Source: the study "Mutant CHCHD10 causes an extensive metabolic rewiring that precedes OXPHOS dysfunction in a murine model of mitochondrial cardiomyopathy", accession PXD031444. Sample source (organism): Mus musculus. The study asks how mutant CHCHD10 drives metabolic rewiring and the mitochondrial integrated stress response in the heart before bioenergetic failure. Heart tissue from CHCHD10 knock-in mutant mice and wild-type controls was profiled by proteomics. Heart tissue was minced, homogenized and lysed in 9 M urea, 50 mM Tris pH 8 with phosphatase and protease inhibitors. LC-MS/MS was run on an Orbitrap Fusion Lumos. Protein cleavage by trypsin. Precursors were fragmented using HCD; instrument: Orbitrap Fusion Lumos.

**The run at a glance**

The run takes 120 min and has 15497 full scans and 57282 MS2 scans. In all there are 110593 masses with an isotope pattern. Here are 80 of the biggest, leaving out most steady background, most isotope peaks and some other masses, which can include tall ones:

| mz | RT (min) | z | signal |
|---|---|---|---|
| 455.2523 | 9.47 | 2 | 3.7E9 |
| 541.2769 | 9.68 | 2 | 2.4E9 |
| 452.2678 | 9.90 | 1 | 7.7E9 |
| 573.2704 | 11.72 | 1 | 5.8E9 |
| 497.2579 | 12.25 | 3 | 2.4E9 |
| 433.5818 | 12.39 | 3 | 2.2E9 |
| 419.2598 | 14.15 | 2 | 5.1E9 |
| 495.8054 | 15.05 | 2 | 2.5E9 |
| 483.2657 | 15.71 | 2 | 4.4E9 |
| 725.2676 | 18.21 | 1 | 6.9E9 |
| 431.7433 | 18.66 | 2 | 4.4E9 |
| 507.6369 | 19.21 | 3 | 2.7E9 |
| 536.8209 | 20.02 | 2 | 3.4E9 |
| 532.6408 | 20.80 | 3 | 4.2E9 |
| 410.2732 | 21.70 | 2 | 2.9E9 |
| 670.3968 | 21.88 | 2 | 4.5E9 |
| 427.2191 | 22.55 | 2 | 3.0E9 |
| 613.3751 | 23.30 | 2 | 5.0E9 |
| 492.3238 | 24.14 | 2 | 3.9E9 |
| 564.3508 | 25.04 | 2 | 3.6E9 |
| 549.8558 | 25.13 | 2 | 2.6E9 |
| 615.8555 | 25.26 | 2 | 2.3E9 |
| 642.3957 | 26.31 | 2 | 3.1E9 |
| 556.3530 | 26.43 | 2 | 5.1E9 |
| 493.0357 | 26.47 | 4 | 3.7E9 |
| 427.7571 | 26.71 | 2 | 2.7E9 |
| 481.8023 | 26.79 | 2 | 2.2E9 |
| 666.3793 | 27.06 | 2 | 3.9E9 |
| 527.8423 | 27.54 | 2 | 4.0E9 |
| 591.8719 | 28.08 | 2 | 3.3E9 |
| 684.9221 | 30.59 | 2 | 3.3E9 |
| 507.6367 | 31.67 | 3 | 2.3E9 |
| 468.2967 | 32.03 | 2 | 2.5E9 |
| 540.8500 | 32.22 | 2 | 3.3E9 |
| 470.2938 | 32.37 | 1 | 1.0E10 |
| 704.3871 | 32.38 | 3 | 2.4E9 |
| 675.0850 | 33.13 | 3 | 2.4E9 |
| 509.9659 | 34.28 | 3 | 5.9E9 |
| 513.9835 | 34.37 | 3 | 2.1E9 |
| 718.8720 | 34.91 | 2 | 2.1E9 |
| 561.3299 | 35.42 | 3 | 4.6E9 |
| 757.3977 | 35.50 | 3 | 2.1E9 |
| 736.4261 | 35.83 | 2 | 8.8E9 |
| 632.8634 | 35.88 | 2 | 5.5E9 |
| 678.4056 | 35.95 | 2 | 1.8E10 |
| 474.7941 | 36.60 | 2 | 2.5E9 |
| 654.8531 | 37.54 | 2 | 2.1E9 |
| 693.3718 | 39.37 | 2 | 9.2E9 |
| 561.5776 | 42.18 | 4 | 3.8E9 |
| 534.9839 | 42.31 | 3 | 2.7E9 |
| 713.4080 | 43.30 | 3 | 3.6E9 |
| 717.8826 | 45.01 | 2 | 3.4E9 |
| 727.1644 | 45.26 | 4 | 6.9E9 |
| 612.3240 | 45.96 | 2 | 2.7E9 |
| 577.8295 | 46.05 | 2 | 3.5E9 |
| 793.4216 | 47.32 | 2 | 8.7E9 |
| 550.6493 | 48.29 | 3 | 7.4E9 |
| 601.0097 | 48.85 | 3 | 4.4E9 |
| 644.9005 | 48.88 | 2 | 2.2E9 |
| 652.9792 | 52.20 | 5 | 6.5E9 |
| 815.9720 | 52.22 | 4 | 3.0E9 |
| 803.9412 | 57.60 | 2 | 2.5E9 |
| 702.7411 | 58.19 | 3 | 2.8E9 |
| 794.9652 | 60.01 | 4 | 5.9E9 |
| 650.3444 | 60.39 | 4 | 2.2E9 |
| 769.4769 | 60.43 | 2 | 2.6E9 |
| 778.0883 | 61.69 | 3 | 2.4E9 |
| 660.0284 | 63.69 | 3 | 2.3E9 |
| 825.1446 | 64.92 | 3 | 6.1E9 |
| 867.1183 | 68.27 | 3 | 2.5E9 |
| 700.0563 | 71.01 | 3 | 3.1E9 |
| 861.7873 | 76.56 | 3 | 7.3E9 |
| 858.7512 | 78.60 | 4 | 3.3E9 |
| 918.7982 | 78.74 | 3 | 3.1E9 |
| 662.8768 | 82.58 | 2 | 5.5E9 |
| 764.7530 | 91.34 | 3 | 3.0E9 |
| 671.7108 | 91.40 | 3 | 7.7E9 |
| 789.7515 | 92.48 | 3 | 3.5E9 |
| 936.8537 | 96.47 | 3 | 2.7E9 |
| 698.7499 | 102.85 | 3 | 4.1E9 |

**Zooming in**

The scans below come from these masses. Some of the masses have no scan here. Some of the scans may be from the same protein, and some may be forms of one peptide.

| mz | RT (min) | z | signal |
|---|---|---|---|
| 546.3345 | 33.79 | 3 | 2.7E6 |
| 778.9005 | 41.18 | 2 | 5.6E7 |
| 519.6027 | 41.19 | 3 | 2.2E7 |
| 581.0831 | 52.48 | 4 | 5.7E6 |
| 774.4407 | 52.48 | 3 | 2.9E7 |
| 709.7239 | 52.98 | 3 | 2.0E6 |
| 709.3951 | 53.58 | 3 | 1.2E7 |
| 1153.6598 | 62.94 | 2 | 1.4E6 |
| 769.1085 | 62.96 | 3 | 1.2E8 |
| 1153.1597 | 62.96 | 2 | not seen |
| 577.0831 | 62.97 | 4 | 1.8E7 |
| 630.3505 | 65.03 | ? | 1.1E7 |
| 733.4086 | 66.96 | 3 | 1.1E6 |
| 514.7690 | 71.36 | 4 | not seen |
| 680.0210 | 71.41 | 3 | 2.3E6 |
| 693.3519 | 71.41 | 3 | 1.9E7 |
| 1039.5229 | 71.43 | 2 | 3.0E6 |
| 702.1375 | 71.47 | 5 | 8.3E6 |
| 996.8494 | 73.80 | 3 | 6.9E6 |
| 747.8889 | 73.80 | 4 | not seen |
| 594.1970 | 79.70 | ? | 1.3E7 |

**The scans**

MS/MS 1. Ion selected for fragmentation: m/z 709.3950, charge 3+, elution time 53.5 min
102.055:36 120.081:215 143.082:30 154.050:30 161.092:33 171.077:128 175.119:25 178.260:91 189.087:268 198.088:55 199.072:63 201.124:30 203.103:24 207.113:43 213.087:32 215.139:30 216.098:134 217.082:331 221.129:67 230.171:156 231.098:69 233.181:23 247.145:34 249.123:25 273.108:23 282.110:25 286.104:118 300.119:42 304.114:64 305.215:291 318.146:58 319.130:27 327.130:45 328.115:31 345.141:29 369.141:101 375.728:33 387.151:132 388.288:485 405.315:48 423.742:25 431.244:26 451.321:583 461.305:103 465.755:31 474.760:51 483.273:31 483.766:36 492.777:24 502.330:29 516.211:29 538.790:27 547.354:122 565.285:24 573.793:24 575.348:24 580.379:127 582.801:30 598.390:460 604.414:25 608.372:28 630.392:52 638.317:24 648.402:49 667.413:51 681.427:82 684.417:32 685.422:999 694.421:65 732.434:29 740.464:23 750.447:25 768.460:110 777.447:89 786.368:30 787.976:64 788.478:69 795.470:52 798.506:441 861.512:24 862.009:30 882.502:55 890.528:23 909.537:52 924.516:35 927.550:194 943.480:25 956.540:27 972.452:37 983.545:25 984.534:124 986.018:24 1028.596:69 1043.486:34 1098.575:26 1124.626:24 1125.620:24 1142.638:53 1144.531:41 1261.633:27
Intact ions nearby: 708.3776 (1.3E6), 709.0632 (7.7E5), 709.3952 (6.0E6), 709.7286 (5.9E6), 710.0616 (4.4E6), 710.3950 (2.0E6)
Interpretation: SESTFK(+304.21)NTEISFK(+304.21) - very high
From: Fatty acid-binding protein, adipocyte (Fabp4, P04117)
Annotation:
| m/z | ion |
|---|---|
| 451.321 | y1 |
| 598.390 | y2 |
| 685.422 | y3 |
| 798.506 | y4 |
| 927.550 | y5 |
| 1028.596 | y6 |
| 1142.638 | y7 |
| 787.976 | y8^2+ |
| 861.512 | y9^2+ |
| 217.082 | b2 |
| 304.114 | b3 |
| 984.534 | b6 |
| 1098.575 | b7 |
| 580.379 | y2-18 |
| 667.413 | y3-18 |
| 909.537 | y5-18 |
| 1124.626 | y7-18 |
| 1125.620 | y7-17 |
| 199.072 | b2-18 |
| 286.104 | b3-18 |
| 387.151 | b4-18 |
| 483.766 | b6-18^2+ |
| 189.087 | a2 |
| 956.540 | a6 |
| 198.088 | int NT-18 |
| 201.124 | int IS |
| 203.103 | int TE-28 |
| 213.087 | int TE-18 |
| 216.098 | int NT |
| 221.129 | int TF-28 |
| 231.098 | int TE |
| 249.123 | int TF |
| 327.130 | int NTE-18 |
| 345.141 | int NTE |
| 547.354 | int K(+304.21)N |
| 630.392 | int K(+304.21)NT-18 |
| 648.402 | int K(+304.21)NT |
| 681.427 | int TFK(+304.21) |
| 694.421 | int FK(+304.21)N |
| 768.460 | int STFK(+304.21) |
| 777.447 | int K(+304.21)NTE |
| 795.470 | int TFK(+304.21)N |
| 102.055 | imm. E |
| 120.081 | imm. F |
| 305.215 | cleaved tag |
| 788.478 | y8^2+ M+1 |
| 862.009 | y9^2+ M+1 |

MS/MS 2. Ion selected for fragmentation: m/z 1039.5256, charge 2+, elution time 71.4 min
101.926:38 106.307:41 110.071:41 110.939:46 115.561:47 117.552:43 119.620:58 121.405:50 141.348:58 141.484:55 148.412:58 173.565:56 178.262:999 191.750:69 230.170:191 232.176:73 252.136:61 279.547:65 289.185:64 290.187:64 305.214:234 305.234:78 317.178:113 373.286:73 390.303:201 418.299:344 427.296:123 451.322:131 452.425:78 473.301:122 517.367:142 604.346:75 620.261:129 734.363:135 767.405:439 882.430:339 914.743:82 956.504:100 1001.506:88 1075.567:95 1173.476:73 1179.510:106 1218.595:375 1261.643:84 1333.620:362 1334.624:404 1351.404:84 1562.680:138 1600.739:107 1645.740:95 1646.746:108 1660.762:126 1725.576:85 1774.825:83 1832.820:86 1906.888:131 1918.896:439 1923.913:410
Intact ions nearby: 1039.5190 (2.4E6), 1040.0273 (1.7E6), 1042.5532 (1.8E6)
Interpretation: (+304.21)-LVSSENFDDYMK(+304.21), carrying a sodium ion in place of a proton (+21.982 Da) at an undetermined site - high
From: Fatty acid-binding protein, adipocyte (Fabp4, P04117)
Annotation:
| m/z | ion |
|---|---|
| 451.322 | y1 |
| 1660.762 | y11 |
| 418.299 | b1 |
| 517.367 | b2 |
| 956.504 | b6 |
| 1218.595 | b8 |
| 1333.620 | b9 |
| 390.303 | a1 |
| 305.214 | cleaved tag |
| 1334.624 | b9 M+1 |

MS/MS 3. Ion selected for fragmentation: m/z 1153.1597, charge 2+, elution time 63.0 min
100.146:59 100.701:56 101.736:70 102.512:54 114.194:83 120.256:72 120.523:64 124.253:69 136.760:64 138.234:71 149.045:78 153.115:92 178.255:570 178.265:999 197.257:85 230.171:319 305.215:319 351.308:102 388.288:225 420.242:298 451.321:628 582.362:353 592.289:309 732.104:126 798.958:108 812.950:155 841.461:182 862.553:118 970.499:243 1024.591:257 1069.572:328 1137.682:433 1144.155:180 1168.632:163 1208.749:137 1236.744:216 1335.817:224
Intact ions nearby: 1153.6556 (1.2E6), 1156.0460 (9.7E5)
Interpretation: (+304.21)-DGDK(+304.21)LVVEC(+57.02)VMK(+304.21) - very high
From: Fatty acid-binding protein, adipocyte (Fabp4, P04117)
Annotation:
| m/z | ion |
|---|---|
| 451.321 | y1 |
| 582.362 | y2 |
| 841.461 | y4 |
| 970.499 | y5 |
| 1069.572 | y6 |
| 1168.632 | y7 |
| 420.242 | b1 |
| 592.289 | b3 |
| 1024.591 | b4 |
| 1137.682 | b5 |
| 1236.744 | b6 |
| 1335.817 | b7 |
| 812.950 | b9^2+ |
| 1208.749 | a6 |
| 1144.155 | parent-18^2+ |
| 305.215 | cleaved tag |

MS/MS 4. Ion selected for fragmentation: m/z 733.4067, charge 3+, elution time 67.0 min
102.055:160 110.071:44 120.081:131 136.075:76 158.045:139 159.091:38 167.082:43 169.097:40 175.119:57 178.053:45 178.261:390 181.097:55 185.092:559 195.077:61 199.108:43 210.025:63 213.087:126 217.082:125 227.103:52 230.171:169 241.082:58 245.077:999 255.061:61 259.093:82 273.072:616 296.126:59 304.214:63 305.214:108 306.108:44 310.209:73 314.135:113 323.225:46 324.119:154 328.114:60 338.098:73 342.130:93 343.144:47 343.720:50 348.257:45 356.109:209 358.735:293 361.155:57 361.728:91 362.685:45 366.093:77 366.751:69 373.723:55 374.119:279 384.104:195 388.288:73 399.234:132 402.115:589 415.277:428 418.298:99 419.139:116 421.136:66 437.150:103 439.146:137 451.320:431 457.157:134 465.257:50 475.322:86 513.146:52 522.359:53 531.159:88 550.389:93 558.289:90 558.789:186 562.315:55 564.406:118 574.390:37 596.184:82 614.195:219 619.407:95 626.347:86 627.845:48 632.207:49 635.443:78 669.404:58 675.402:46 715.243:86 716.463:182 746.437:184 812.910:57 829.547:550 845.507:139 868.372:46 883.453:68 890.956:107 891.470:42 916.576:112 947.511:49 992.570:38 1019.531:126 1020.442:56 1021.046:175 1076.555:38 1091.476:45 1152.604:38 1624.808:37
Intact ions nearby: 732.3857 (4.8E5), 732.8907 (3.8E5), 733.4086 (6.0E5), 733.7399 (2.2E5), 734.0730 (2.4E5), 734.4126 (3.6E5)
Interpretation: (+304.21)-LGVEFD(-18.01)EITADDRK(+304.21) - very low or (+304.21)-LGVE(-18.01)FDEITADDRK(+304.21) - very low
The doubt is over which residue is modified.
From: Fatty acid-binding protein, adipocyte (Fabp4, P04117), if the peptide is right
Annotation for the first candidate:
| m/z | ion |
|---|---|
| 451.320 | y1 |
| 304.214 | y2^2+ |
| 361.728 | y3^2+ |
| 626.347 | y8^2+ |
| 1624.808 | y11 |
| 812.910 | y11^2+ |
| 890.956 | y13^2+ |
| 418.298 | b1 |
| 475.322 | b2 |
| 574.390 | b3 |
| 947.511 | b6 |
| 1076.555 | b7 |
| 102.055 | imm. E |
| 120.081 | imm. F |
| 305.214 | cleaved tag |

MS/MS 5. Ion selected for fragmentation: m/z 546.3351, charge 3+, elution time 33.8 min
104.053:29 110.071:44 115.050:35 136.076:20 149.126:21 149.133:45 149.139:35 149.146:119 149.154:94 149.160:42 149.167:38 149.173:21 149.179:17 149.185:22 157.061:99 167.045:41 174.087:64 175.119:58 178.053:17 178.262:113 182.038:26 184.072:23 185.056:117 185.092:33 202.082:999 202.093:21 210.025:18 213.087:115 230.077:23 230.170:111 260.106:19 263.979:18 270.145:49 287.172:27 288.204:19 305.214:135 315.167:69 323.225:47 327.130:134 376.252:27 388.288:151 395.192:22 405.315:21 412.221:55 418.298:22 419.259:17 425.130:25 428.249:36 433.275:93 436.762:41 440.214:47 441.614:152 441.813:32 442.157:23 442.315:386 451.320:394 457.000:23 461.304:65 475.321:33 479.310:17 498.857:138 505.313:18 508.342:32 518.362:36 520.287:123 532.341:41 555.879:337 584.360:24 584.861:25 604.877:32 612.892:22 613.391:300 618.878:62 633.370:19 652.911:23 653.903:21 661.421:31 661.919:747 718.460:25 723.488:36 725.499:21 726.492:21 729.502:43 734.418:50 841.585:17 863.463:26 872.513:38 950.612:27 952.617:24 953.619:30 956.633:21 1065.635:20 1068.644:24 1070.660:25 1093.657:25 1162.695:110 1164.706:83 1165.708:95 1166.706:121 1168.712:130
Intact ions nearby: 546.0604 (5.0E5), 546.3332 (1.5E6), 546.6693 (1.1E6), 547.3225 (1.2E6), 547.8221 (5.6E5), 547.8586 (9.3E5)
Interpretation: SNLPDNLK(+304.21)K(+304.21) - very high
From: Cytoplasmic dynein 1 heavy chain 1 (Dync1h1, Q9JHU4)
Annotation:
| m/z | ion |
|---|---|
| 451.320 | y1 |
| 442.315 | y2^2+ |
| 498.857 | y3^2+ |
| 555.879 | y4^2+ |
| 613.391 | y5^2+ |
| 661.919 | y6^2+ |
| 441.614 | y6^3+ |
| 718.460 | y7^2+ |
| 479.310 | y7^3+ |
| 202.082 | b2 |
| 315.167 | b3 |
| 412.221 | b4 |
| 604.877 | y5-17^2+ |
| 652.911 | y6-18^2+ |
| 184.072 | b2-18 |
| 185.056 | b2-17 |
| 395.192 | b4-17 |
| 174.087 | a2 |
| 287.172 | a3 |
| 185.092 | int PD-28 |
| 213.087 | int PD |
| 230.077 | int DN |
| 327.130 | int PDN |
| 440.214 | int NLPD |
| 872.513 | int PDNLK(+304.21) |
| 305.214 | cleaved tag |

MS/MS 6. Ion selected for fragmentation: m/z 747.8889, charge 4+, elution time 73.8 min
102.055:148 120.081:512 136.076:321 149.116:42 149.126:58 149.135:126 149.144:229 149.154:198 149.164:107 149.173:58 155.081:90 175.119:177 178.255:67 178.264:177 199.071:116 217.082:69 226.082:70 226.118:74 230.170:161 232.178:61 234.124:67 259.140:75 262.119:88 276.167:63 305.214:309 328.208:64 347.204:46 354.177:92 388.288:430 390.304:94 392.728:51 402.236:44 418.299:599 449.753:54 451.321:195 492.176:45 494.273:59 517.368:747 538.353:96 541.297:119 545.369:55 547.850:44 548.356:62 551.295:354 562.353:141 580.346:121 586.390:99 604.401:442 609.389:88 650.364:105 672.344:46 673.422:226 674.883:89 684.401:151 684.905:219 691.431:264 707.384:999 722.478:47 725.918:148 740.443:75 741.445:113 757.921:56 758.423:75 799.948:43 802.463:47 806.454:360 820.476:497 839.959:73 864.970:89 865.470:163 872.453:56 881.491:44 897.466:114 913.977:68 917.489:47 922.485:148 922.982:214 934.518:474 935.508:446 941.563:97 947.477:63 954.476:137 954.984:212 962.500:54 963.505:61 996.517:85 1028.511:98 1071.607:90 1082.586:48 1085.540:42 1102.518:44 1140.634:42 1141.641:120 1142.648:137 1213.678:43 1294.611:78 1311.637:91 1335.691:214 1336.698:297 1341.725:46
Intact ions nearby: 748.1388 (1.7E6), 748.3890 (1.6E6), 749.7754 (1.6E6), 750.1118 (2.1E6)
Interpretation: (+304.21)-LVSSENFDDYM(+15.99)K(+304.21)EVGVGFATR - very high
From: Fatty acid-binding protein, adipocyte (Fabp4, P04117)
Annotation:
| m/z | ion |
|---|---|
| 175.119 | y1 |
| 276.167 | y2 |
| 347.204 | y3 |
| 494.273 | y4 |
| 551.295 | y5 |
| 650.364 | y6 |
| 707.384 | y7 |
| 806.454 | y8 |
| 684.401 | y10^2+ |
| 757.921 | y11^2+ |
| 954.476 | y14^2+ |
| 418.299 | b1 |
| 517.368 | b2 |
| 604.401 | b3 |
| 691.431 | b4 |
| 820.476 | b5 |
| 934.518 | b6 |
| 1311.637 | b9 |
| 259.140 | y2-17 |
| 725.918 | y11-64^2+ |
| 922.485 | y14-64^2+ |
| 586.390 | b3-18 |
| 673.422 | b4-18 |
| 802.463 | b5-18 |
| 917.489 | b6-17 |
| 1294.611 | b9-17 |
| 390.304 | a1 |
| 199.071 | int SE-18 |
| 217.082 | int SE |
| 234.124 | int NF-28 |
| 262.119 | int NF |
| 492.176 | int NFDD |
| 562.353 | int K(+304.21)E |
| 580.346 | int M(+15.99)K(+304.21) |
| 872.453 | int YM(+15.99)K(+304.21)E |
| 102.055 | imm. E |
| 120.081 | imm. F |
| 136.076 | imm. Y |
| 305.214 | cleaved tag |
| 684.905 | y10^2+ M+1 |
| 758.423 | y11^2+ M+1 |
| 922.982 | y14-64^2+ M+1 |
| 954.984 | y14^2+ M+1 |

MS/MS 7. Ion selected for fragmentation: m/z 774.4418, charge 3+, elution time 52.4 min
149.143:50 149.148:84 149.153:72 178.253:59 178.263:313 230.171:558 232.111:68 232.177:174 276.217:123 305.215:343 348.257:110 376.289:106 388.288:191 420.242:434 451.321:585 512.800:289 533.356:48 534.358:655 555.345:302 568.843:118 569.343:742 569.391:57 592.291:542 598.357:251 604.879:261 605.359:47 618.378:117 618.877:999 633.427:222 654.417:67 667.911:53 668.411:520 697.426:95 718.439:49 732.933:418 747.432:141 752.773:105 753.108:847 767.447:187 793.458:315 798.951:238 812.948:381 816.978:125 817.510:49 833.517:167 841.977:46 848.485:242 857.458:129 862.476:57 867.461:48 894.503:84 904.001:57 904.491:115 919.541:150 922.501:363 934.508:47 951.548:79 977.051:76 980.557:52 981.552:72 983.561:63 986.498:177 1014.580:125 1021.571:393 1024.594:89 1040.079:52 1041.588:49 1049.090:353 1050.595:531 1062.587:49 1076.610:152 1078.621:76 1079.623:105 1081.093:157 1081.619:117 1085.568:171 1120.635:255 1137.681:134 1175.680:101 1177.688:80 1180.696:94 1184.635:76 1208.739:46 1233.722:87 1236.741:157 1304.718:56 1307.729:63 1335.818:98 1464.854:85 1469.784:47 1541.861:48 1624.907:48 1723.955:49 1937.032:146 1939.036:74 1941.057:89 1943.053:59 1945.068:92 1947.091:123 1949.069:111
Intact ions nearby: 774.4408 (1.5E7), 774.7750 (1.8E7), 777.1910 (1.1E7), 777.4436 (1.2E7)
Compared with scan 3, the neutral mass is about 16.00 Da heavier. Recurring here: that scan's b1, b3, b4, b5, b6, b7, b9^2+ and y1. Shifted by that mass: that scan's y2 to 598.357, y4 to 857.458, y5 to 986.498, y6 to 1085.568, y7 to 1184.635.
Interpretation: (+304.21)-DGDK(+304.21)LVVEC(+57.02)VM(+15.99)K(+304.21) - very high
From: Fatty acid-binding protein, adipocyte (Fabp4, P04117)
Annotation:
| m/z | ion |
|---|---|
| 451.321 | y1 |
| 598.357 | y2 |
| 697.426 | y3 |
| 857.458 | y4 |
| 986.498 | y5 |
| 1085.568 | y6 |
| 1184.635 | y7 |
| 951.548 | y11^2+ |
| 420.242 | b1 |
| 592.291 | b3 |
| 1024.594 | b4 |
| 512.800 | b4^2+ |
| 1137.681 | b5 |
| 569.343 | b5^2+ |
| 1236.741 | b6 |
| 618.877 | b6^2+ |
| 1335.818 | b7 |
| 668.411 | b7^2+ |
| 1464.854 | b8 |
| 732.933 | b8^2+ |
| 812.948 | b9^2+ |
| 1723.955 | b10 |
| 862.476 | b10^2+ |
| 534.358 | y2-64 |
| 633.427 | y3-64 |
| 793.458 | y4-64 |
| 922.501 | y5-64 |
| 1021.571 | y6-64 |
| 1120.635 | y7-64 |
| 1233.722 | y8-64 |
| 919.541 | y11-64^2+ |
| 753.108 | parent-64^3+ |
| 605.359 | int GDK(+304.21) |
| 718.439 | int GDK(+304.21)L |
| 305.215 | cleaved tag |

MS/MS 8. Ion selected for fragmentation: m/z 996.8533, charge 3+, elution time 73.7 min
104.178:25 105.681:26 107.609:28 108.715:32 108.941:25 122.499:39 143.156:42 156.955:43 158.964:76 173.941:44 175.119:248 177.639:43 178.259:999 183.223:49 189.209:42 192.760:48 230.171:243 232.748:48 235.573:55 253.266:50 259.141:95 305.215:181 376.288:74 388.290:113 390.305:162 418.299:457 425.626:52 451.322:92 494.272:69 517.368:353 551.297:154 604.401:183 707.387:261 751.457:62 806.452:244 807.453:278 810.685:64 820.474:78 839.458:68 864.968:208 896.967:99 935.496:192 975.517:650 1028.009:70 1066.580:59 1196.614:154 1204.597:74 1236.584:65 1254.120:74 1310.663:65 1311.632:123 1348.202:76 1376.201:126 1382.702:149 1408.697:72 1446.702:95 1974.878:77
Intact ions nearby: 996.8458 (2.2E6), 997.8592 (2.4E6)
Same neutral mass as scan 6, in a different charge state and at about the same time. The peaks in common include that scan's b3, b5, b9, y1, y4, y5, y7 and y8.
Interpretation: (+304.21)-LVSSENFDDYM(+15.99)K(+304.21)EVGVGFATR - very high
From: Fatty acid-binding protein, adipocyte (Fabp4, P04117)
Annotation:
| m/z | ion |
|---|---|
| 175.119 | y1 |
| 494.272 | y4 |
| 551.297 | y5 |
| 707.387 | y7 |
| 806.452 | y8 |
| 935.496 | y9 |
| 839.458 | y12^2+ |
| 896.967 | y13^2+ |
| 1028.009 | y15^2+ |
| 1236.584 | y19^2+ |
| 418.299 | b1 |
| 517.368 | b2 |
| 604.401 | b3 |
| 820.474 | b5 |
| 1196.614 | b8 |
| 1311.632 | b9 |
| 259.141 | y2-17 |
| 807.453 | y12-64^2+ |
| 864.968 | y13-64^2+ |
| 1204.597 | y19-64^2+ |
| 390.305 | a1 |
| 975.517 | parent-64^3+ |
| 305.215 | cleaved tag |

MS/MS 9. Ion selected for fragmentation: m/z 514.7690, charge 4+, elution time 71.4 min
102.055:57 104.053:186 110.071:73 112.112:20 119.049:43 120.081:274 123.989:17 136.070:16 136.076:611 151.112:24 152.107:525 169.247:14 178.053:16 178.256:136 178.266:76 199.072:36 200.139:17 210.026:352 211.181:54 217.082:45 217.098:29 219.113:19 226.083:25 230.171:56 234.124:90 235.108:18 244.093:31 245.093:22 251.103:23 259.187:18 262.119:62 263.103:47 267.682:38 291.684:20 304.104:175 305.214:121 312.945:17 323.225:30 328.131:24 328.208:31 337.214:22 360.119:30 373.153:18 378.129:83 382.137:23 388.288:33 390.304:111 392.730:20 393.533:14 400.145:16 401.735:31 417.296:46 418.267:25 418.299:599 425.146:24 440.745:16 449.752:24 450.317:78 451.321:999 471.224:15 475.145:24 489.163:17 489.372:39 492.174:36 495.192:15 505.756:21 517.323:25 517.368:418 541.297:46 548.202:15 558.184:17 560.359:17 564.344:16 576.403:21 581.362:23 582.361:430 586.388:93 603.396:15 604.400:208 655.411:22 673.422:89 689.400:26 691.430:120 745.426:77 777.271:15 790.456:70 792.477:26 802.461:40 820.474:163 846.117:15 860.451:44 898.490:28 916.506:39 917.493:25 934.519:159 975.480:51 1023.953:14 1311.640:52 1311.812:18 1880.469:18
Compared with scan 2, this peptide measures about 21.99 Da lighter. The peaks in common include that scan's b1, b2 and y1. Moved by the same mass: scan 2's b6 to 934.519, b9 to 1311.640.
Interpretation: (+304.21)-LVSSENFDDYMK(+304.21) - very high
From: Fatty acid-binding protein, adipocyte (Fabp4, P04117)
Annotation:
| m/z | ion |
|---|---|
| 451.321 | y1 |
| 582.361 | y2 |
| 291.684 | y2^2+ |
| 745.426 | y3 |
| 860.451 | y4 |
| 975.480 | y5 |
| 418.299 | b1 |
| 517.368 | b2 |
| 604.400 | b3 |
| 691.430 | b4 |
| 820.474 | b5 |
| 934.519 | b6 |
| 1311.640 | b9 |
| 586.388 | b3-18 |
| 673.422 | b4-18 |
| 802.461 | b5-18 |
| 916.506 | b6-18 |
| 917.493 | b6-17 |
| 390.304 | a1 |
| 489.372 | a2 |
| 576.403 | a3 |
| 792.477 | a5 |
| 199.072 | int SE-18 |
| 217.082 | int SE |
| 226.083 | int EN-18 |
| 234.124 | int NF-28 |
| 235.108 | int FD-28 |
| 244.093 | int EN |
| 262.119 | int NF |
| 263.103 | int FD |
| 378.129 | int FDD |
| 492.174 | int NFDD |
| 102.055 | imm. E |
| 104.053 | imm. M |
| 120.081 | imm. F |
| 136.076 | imm. Y |
| 305.214 | cleaved tag |

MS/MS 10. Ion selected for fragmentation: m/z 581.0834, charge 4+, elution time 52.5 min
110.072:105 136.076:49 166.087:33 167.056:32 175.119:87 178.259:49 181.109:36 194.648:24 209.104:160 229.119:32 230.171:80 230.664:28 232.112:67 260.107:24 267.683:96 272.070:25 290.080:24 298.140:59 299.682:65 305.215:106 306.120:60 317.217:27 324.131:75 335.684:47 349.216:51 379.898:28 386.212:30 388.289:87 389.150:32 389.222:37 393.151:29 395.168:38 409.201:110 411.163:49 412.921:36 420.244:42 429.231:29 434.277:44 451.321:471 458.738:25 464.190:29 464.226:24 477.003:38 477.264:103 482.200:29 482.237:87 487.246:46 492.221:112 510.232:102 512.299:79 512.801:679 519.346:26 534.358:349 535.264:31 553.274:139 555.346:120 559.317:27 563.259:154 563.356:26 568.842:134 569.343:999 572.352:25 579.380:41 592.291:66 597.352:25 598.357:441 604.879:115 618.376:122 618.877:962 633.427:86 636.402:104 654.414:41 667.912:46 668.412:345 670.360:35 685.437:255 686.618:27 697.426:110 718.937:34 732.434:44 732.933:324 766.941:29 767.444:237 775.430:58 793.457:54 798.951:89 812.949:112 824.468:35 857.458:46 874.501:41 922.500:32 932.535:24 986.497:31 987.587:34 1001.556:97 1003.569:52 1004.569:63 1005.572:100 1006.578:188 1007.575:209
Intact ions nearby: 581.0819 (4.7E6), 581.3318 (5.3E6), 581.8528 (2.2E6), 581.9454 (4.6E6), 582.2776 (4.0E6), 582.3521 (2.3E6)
The same neutral mass as scan 7, in a different charge state and at about the same time. Recurring here: scan 7's b7^2+, b8^2+, b9^2+, y1, y2, y3, y4 and y5.
Interpretation: (+304.21)-DGDK(+304.21)LVVEC(+57.02)VM(+15.99)K(+304.21) - very high
From: Fatty acid-binding protein, adipocyte (Fabp4, P04117)
Annotation:
| m/z | ion |
|---|---|
| 451.321 | y1 |
| 598.357 | y2 |
| 299.682 | y2^2+ |
| 697.426 | y3 |
| 349.216 | y3^2+ |
| 857.458 | y4 |
| 429.231 | y4^2+ |
| 986.497 | y5 |
| 420.244 | b1 |
| 477.264 | b2 |
| 592.291 | b3 |
| 512.801 | b4^2+ |
| 569.343 | b5^2+ |
| 618.877 | b6^2+ |
| 668.412 | b7^2+ |
| 732.933 | b8^2+ |
| 812.949 | b9^2+ |
| 534.358 | y2-64 |
| 267.683 | y2-64^2+ |
| 633.427 | y3-64 |
| 317.217 | y3-64^2+ |
| 793.457 | y4-64 |
| 922.500 | y5-64 |
| 1006.578 | b4-18 |
| 1007.575 | b4-17 |
| 229.119 | int VE |
| 232.112 | int C(+57.02)V-28 |
| 260.107 | int C(+57.02)V |
| 272.070 | int EC(+57.02)-18 |
| 290.080 | int EC(+57.02) |
| 389.150 | int VEC(+57.02) |
| 305.215 | cleaved tag |

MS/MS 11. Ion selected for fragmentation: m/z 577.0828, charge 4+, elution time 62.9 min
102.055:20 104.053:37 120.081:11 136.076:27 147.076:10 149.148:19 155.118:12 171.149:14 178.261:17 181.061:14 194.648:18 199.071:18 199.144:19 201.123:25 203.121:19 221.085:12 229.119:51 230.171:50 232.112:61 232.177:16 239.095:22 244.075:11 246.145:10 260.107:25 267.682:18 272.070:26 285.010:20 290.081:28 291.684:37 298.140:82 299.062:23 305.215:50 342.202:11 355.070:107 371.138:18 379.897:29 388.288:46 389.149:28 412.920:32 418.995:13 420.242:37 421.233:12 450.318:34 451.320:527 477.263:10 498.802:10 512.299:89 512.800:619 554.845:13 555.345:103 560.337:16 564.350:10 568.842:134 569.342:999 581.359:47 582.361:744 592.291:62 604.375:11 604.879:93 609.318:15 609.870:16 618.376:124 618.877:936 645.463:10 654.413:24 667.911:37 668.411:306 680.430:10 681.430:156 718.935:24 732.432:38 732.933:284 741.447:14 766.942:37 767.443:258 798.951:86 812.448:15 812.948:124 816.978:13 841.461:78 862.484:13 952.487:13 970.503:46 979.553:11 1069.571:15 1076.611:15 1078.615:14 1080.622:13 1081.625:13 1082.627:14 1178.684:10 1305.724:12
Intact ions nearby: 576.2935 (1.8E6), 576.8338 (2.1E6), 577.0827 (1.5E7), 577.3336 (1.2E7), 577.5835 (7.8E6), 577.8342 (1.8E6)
Same neutral mass as scan 3, in a different charge state and at about the same time. Shared peaks include scan 3's b1, b3, b9^2+, y1, y2, y4, y5 and y6.
Interpretation: (+304.21)-DGDK(+304.21)LVVEC(+57.02)VMK(+304.21) - very high
From: Fatty acid-binding protein, adipocyte (Fabp4, P04117)
Annotation:
| m/z | ion |
|---|---|
| 451.320 | y1 |
| 582.361 | y2 |
| 291.684 | y2^2+ |
| 681.430 | y3 |
| 841.461 | y4 |
| 421.233 | y4^2+ |
| 970.503 | y5 |
| 1069.571 | y6 |
| 420.242 | b1 |
| 477.263 | b2 |
| 592.291 | b3 |
| 512.800 | b4^2+ |
| 569.342 | b5^2+ |
| 618.877 | b6^2+ |
| 668.411 | b7^2+ |
| 732.933 | b8^2+ |
| 812.948 | b9^2+ |
| 862.484 | b10^2+ |
| 564.350 | y2-18 |
| 952.487 | y5-18 |
| 560.337 | b5-18^2+ |
| 609.870 | b6-18^2+ |
| 171.149 | int VV-28 |
| 199.144 | int VV |
| 201.123 | int VE-28 |
| 229.119 | int VE |
| 232.112 | int C(+57.02)V-28 |
| 260.107 | int C(+57.02)V |
| 272.070 | int EC(+57.02)-18 |
| 290.081 | int EC(+57.02) |
| 371.138 | int VEC(+57.02)-18 |
| 389.149 | int VEC(+57.02) |
| 645.463 | int K(+304.21)LV |
| 102.055 | imm. E |
| 104.053 | imm. M |
| 305.215 | cleaved tag |

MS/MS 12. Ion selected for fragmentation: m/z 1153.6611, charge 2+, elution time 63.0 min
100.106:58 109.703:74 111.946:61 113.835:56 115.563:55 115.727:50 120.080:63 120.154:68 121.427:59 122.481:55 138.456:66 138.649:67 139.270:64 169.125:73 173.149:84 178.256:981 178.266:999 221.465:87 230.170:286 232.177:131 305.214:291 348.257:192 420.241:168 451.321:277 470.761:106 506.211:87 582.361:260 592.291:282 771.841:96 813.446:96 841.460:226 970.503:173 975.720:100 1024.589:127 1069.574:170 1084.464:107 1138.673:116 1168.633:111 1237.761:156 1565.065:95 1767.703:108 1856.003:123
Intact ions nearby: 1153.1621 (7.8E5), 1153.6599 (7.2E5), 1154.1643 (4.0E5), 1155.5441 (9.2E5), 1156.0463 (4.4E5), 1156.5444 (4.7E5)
Interpretation: (+304.21)-DGDK(+304.21)LVVEC(+57.02)VMK(+304.21) via the M+1 peak - very high
From: Fatty acid-binding protein, adipocyte (Fabp4, P04117)
Annotation:
| m/z | ion |
|---|---|
| 451.321 | y1 |
| 582.361 | y2 |
| 841.460 | y4 |
| 970.503 | y5 |
| 1069.574 | y6 |
| 1168.633 | y7 |
| 420.241 | b1 |
| 592.291 | b3 |
| 1024.589 | b4 |
| 305.214 | cleaved tag |

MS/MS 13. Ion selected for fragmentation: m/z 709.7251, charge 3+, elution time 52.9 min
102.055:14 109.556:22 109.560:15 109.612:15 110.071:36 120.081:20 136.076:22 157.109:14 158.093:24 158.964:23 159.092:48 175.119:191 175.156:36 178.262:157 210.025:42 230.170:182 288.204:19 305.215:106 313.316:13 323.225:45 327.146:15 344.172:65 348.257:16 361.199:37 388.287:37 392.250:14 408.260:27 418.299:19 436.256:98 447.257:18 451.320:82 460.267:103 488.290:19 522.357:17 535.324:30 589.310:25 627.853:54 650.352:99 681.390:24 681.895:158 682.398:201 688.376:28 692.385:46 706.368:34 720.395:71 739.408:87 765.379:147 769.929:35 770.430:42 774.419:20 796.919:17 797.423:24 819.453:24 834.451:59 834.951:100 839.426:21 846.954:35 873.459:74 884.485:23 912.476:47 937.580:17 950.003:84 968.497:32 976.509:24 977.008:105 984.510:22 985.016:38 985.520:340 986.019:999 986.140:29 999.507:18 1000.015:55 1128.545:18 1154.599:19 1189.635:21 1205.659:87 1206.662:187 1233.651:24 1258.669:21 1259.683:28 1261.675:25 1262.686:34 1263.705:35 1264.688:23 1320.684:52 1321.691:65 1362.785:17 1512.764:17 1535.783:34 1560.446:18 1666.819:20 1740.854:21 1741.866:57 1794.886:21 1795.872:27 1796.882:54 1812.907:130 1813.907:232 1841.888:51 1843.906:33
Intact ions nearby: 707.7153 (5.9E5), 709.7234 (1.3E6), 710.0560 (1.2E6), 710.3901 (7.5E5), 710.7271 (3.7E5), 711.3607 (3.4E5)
Interpretation: (+304.21)-MVDDGK(+304.21)GQVEVWR - very high
From: Advillin (Avil, O88398)
Annotation:
| m/z | ion |
|---|---|
| 175.119 | y1 |
| 361.199 | y2 |
| 460.267 | y3 |
| 589.310 | y4 |
| 688.376 | y5 |
| 873.459 | y7 |
| 1362.785 | y9 |
| 681.895 | y9^2+ |
| 739.408 | y10^2+ |
| 796.919 | y11^2+ |
| 436.256 | b1 |
| 535.324 | b2 |
| 650.352 | b3 |
| 765.379 | b4 |
| 627.853 | b6^2+ |
| 720.395 | b8^2+ |
| 769.929 | b9^2+ |
| 834.451 | b10^2+ |
| 157.109 | y1-18 |
| 158.093 | y1-17 |
| 344.172 | y2-17 |
| 408.260 | a1 |
| 102.055 | imm. E |
| 159.092 | imm. W |
| 305.215 | cleaved tag |
| 682.398 | y9^2+ M+1 |
| 770.430 | b9^2+ M+1 |
| 797.423 | y11^2+ M+1 |
| 834.951 | b10^2+ M+1 |

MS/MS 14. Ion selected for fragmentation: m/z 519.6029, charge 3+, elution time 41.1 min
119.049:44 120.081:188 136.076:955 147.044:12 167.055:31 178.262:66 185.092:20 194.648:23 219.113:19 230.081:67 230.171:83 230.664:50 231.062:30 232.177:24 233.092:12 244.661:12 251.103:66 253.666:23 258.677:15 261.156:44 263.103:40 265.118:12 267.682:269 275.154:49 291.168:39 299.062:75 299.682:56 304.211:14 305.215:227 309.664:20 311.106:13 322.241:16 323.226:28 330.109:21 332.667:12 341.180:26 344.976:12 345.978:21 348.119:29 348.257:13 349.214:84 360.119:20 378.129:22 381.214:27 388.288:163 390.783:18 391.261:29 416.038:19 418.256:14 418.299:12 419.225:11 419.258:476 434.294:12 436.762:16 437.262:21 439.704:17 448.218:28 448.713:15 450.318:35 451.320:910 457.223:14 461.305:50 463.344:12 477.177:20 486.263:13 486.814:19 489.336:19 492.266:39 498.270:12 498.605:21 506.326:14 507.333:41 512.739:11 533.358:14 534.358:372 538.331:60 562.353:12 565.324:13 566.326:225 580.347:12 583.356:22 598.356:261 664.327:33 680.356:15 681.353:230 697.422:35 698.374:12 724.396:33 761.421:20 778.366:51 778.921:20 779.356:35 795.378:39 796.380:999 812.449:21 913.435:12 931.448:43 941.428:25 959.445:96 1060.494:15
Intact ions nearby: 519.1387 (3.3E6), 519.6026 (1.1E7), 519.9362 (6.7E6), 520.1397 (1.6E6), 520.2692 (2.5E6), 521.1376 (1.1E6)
Interpretation: (+304.21)-NFDDYM(+15.99)K(+304.21) - very high
From: Fatty acid-binding protein, adipocyte (Fabp4, P04117) (or a close relative)
Annotation:
| m/z | ion |
|---|---|
| 451.320 | y1 |
| 598.356 | y2 |
| 299.682 | y2^2+ |
| 761.421 | y3 |
| 381.214 | y3^2+ |
| 419.258 | b1 |
| 566.326 | b2 |
| 681.353 | b3 |
| 796.380 | b4 |
| 959.445 | b5 |
| 434.294 | y1-17 |
| 534.358 | y2-64 |
| 580.347 | y2-18 |
| 267.682 | y2-64^2+ |
| 291.168 | y2-17^2+ |
| 697.422 | y3-64 |
| 349.214 | y3-64^2+ |
| 812.449 | y4-64 |
| 664.327 | b3-17 |
| 778.366 | b4-18 |
| 779.356 | b4-17 |
| 941.428 | b5-18 |
| 391.261 | a1 |
| 538.331 | a2 |
| 931.448 | a5 |
| 498.270 | parent-64^3+ |
| 231.062 | int DD |
| 263.103 | int FD |
| 311.106 | int YM(+15.99) |
| 378.129 | int FDD |
| 120.081 | imm. F |
| 136.076 | imm. Y |
| 305.215 | cleaved tag |

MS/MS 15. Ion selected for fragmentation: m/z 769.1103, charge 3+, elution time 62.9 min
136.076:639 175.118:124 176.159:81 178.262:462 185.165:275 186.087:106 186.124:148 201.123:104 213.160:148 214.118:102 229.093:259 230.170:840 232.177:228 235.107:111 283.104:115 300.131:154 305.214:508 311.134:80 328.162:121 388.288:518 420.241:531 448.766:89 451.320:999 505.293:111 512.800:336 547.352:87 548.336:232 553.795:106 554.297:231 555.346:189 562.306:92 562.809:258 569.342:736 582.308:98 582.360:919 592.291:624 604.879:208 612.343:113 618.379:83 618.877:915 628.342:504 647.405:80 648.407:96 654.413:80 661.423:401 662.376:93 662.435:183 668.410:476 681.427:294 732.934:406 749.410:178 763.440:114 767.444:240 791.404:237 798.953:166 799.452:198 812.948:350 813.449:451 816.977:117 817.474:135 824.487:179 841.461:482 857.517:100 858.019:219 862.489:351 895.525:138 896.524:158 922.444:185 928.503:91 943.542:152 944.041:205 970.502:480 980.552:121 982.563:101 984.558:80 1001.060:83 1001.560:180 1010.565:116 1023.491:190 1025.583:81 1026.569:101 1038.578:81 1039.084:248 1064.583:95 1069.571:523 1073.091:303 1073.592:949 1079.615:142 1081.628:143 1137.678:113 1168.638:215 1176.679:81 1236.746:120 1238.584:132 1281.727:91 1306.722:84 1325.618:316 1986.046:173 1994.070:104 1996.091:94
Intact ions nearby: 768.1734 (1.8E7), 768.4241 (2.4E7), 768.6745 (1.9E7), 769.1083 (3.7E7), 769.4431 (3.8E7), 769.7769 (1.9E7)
Same neutral mass as scan 3, in a different charge state and at about the same time. Shared peaks include scan 3's b6, b9^2+, y1, y2, y4, y5, y6 and y7.
Interpretation: (+304.21)-DGDK(+304.21)LVVEC(+57.02)VMK(+304.21) - very high
From: Fatty acid-binding protein, adipocyte (Fabp4, P04117)
Annotation:
| m/z | ion |
|---|---|
| 451.320 | y1 |
| 582.360 | y2 |
| 681.427 | y3 |
| 841.461 | y4 |
| 970.502 | y5 |
| 1069.571 | y6 |
| 1168.638 | y7 |
| 1281.727 | y8 |
| 857.517 | y9^2+ |
| 943.542 | y11^2+ |
| 420.241 | b1 |
| 592.291 | b3 |
| 512.800 | b4^2+ |
| 1137.678 | b5 |
| 569.342 | b5^2+ |
| 1236.746 | b6 |
| 618.877 | b6^2+ |
| 668.410 | b7^2+ |
| 732.934 | b8^2+ |
| 812.948 | b9^2+ |
| 862.489 | b10^2+ |
| 763.440 | parent-17^3+ |
| 661.423 | int DK(+304.21)L |
| 305.214 | cleaved tag |
| 813.449 | b9^2+ M+1 |
| 944.041 | y11^2+ M+1 |

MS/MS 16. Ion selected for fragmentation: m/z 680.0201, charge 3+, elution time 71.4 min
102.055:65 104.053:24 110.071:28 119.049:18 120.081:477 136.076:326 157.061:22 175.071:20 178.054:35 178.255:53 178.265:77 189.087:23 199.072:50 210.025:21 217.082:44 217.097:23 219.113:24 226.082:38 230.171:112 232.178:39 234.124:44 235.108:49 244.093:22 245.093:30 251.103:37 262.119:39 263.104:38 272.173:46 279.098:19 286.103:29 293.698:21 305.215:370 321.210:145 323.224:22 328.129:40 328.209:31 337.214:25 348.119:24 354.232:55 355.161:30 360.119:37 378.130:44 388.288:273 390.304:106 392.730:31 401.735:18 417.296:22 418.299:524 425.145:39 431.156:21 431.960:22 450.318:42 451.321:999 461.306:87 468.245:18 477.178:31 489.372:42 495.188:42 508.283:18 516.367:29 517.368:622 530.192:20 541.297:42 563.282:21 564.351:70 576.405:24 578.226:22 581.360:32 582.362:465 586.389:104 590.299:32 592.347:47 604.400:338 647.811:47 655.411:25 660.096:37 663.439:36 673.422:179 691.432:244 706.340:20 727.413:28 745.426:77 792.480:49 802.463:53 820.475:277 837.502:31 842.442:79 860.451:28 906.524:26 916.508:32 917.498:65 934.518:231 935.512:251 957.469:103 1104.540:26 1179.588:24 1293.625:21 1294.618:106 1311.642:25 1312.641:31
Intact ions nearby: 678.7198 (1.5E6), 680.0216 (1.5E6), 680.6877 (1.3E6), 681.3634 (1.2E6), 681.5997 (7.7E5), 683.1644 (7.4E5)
Interpretation: (+304.21)-LVSSENFD(-18.01)DYMK(+304.21) - low or (+304.21)-LVSSENFDD(-18.01)YMK(+304.21) - low
The doubt is over which residue is modified.
From: Fatty acid-binding protein, adipocyte (Fabp4, P04117)
Annotation for the first candidate:
| m/z | ion |
|---|---|
| 451.321 | y1 |
| 582.362 | y2 |
| 745.426 | y3 |
| 860.451 | y4 |
| 957.469 | y5 |
| 1104.540 | y6 |
| 418.299 | b1 |
| 517.368 | b2 |
| 604.400 | b3 |
| 691.432 | b4 |
| 820.475 | b5 |
| 934.518 | b6 |
| 1293.625 | b9 |
| 564.351 | y2-18 |
| 727.413 | y3-18 |
| 842.442 | y4-18 |
| 586.389 | b3-18 |
| 673.422 | b4-18 |
| 802.463 | b5-18 |
| 916.508 | b6-18 |
| 917.498 | b6-17 |
| 390.304 | a1 |
| 489.372 | a2 |
| 576.405 | a3 |
| 663.439 | a4 |
| 792.480 | a5 |
| 906.524 | a6 |
| 157.061 | int SS-18 |
| 175.071 | int SS |
| 189.087 | int SE-28 |
| 199.072 | int SE-18 |
| 217.082 | int SE |
| 217.097 | int FD(-18.01)-28 |
| 226.082 | int EN-18 |
| 234.124 | int NF-28 |
| 244.093 | int EN |
| 245.093 | int FD(-18.01) |
| 251.103 | int DY-28 |
| 262.119 | int NF |
| 279.098 | int DY |
| 360.119 | int FD(-18.01)D |
| 102.055 | imm. E |
| 104.053 | imm. M |
| 120.081 | imm. F |
| 136.076 | imm. Y |
| 305.215 | cleaved tag |

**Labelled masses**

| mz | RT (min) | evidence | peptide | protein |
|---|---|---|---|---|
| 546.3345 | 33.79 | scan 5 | SNLPDNLK(+304.21)K(+304.21) | Dync1h1 |
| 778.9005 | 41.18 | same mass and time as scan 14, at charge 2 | (+304.21)-NFDDYM(+15.99)K(+304.21) | Fabp4 (or a close relative) |
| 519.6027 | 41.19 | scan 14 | (+304.21)-NFDDYM(+15.99)K(+304.21) | Fabp4 (or a close relative) |
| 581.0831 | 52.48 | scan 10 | (+304.21)-DGDK(+304.21)LVVEC(+57.02)VM(+15.99)K(+304.21) | Fabp4 |
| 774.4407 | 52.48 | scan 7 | (+304.21)-DGDK(+304.21)LVVEC(+57.02)VM(+15.99)K(+304.21) | Fabp4 |
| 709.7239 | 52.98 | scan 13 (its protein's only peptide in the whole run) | (+304.21)-MVDDGK(+304.21)GQVEVWR | Avil (rests on one peptide) |
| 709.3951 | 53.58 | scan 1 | SESTFK(+304.21)NTEISFK(+304.21) | Fabp4 |
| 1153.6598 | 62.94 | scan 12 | (+304.21)-DGDK(+304.21)LVVEC(+57.02)VMK(+304.21) via the M+1 peak | Fabp4 |
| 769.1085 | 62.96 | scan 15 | (+304.21)-DGDK(+304.21)LVVEC(+57.02)VMK(+304.21) | Fabp4 |
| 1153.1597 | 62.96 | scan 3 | (+304.21)-DGDK(+304.21)LVVEC(+57.02)VMK(+304.21) | Fabp4 |
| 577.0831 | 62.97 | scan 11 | (+304.21)-DGDK(+304.21)LVVEC(+57.02)VMK(+304.21) | Fabp4 |
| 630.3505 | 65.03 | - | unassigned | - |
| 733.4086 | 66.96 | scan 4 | (+304.21)-LGVEFD(-18.01)EITADDRK(+304.21) (only a guess) | Fabp4, if the peptide is right |
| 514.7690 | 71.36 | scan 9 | (+304.21)-LVSSENFDDYMK(+304.21) | Fabp4 |
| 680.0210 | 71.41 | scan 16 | (+304.21)-LVSSENFD(-18.01)DYMK(+304.21) (site uncertain) | Fabp4 |
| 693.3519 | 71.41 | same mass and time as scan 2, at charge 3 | (+304.21)-LVSSENFDDYMK(+304.21) + a sodium ion in place of a proton (+21.982 Da) (site open) | Fabp4 |
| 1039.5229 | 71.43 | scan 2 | (+304.21)-LVSSENFDDYMK(+304.21) + a sodium ion in place of a proton (+21.982 Da) (site open) | Fabp4 |
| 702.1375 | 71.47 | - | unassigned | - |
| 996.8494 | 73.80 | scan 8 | (+304.21)-LVSSENFDDYM(+15.99)K(+304.21)EVGVGFATR | Fabp4 |
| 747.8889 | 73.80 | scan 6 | (+304.21)-LVSSENFDDYM(+15.99)K(+304.21)EVGVGFATR | Fabp4 |
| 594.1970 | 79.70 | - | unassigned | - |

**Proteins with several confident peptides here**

- Scans 1, 2, 3, 6, 7, 8, 9, 10, 11, 12, 14, 15 and 16: 5 peptides of Fatty acid-binding protein, adipocyte (Fabp4, P04117). These scans cover residues 11-31, 54-66 and 110-121 of its 132 residues. 1 of the peptides could also come from a close relative. Scan 4 may belong here too.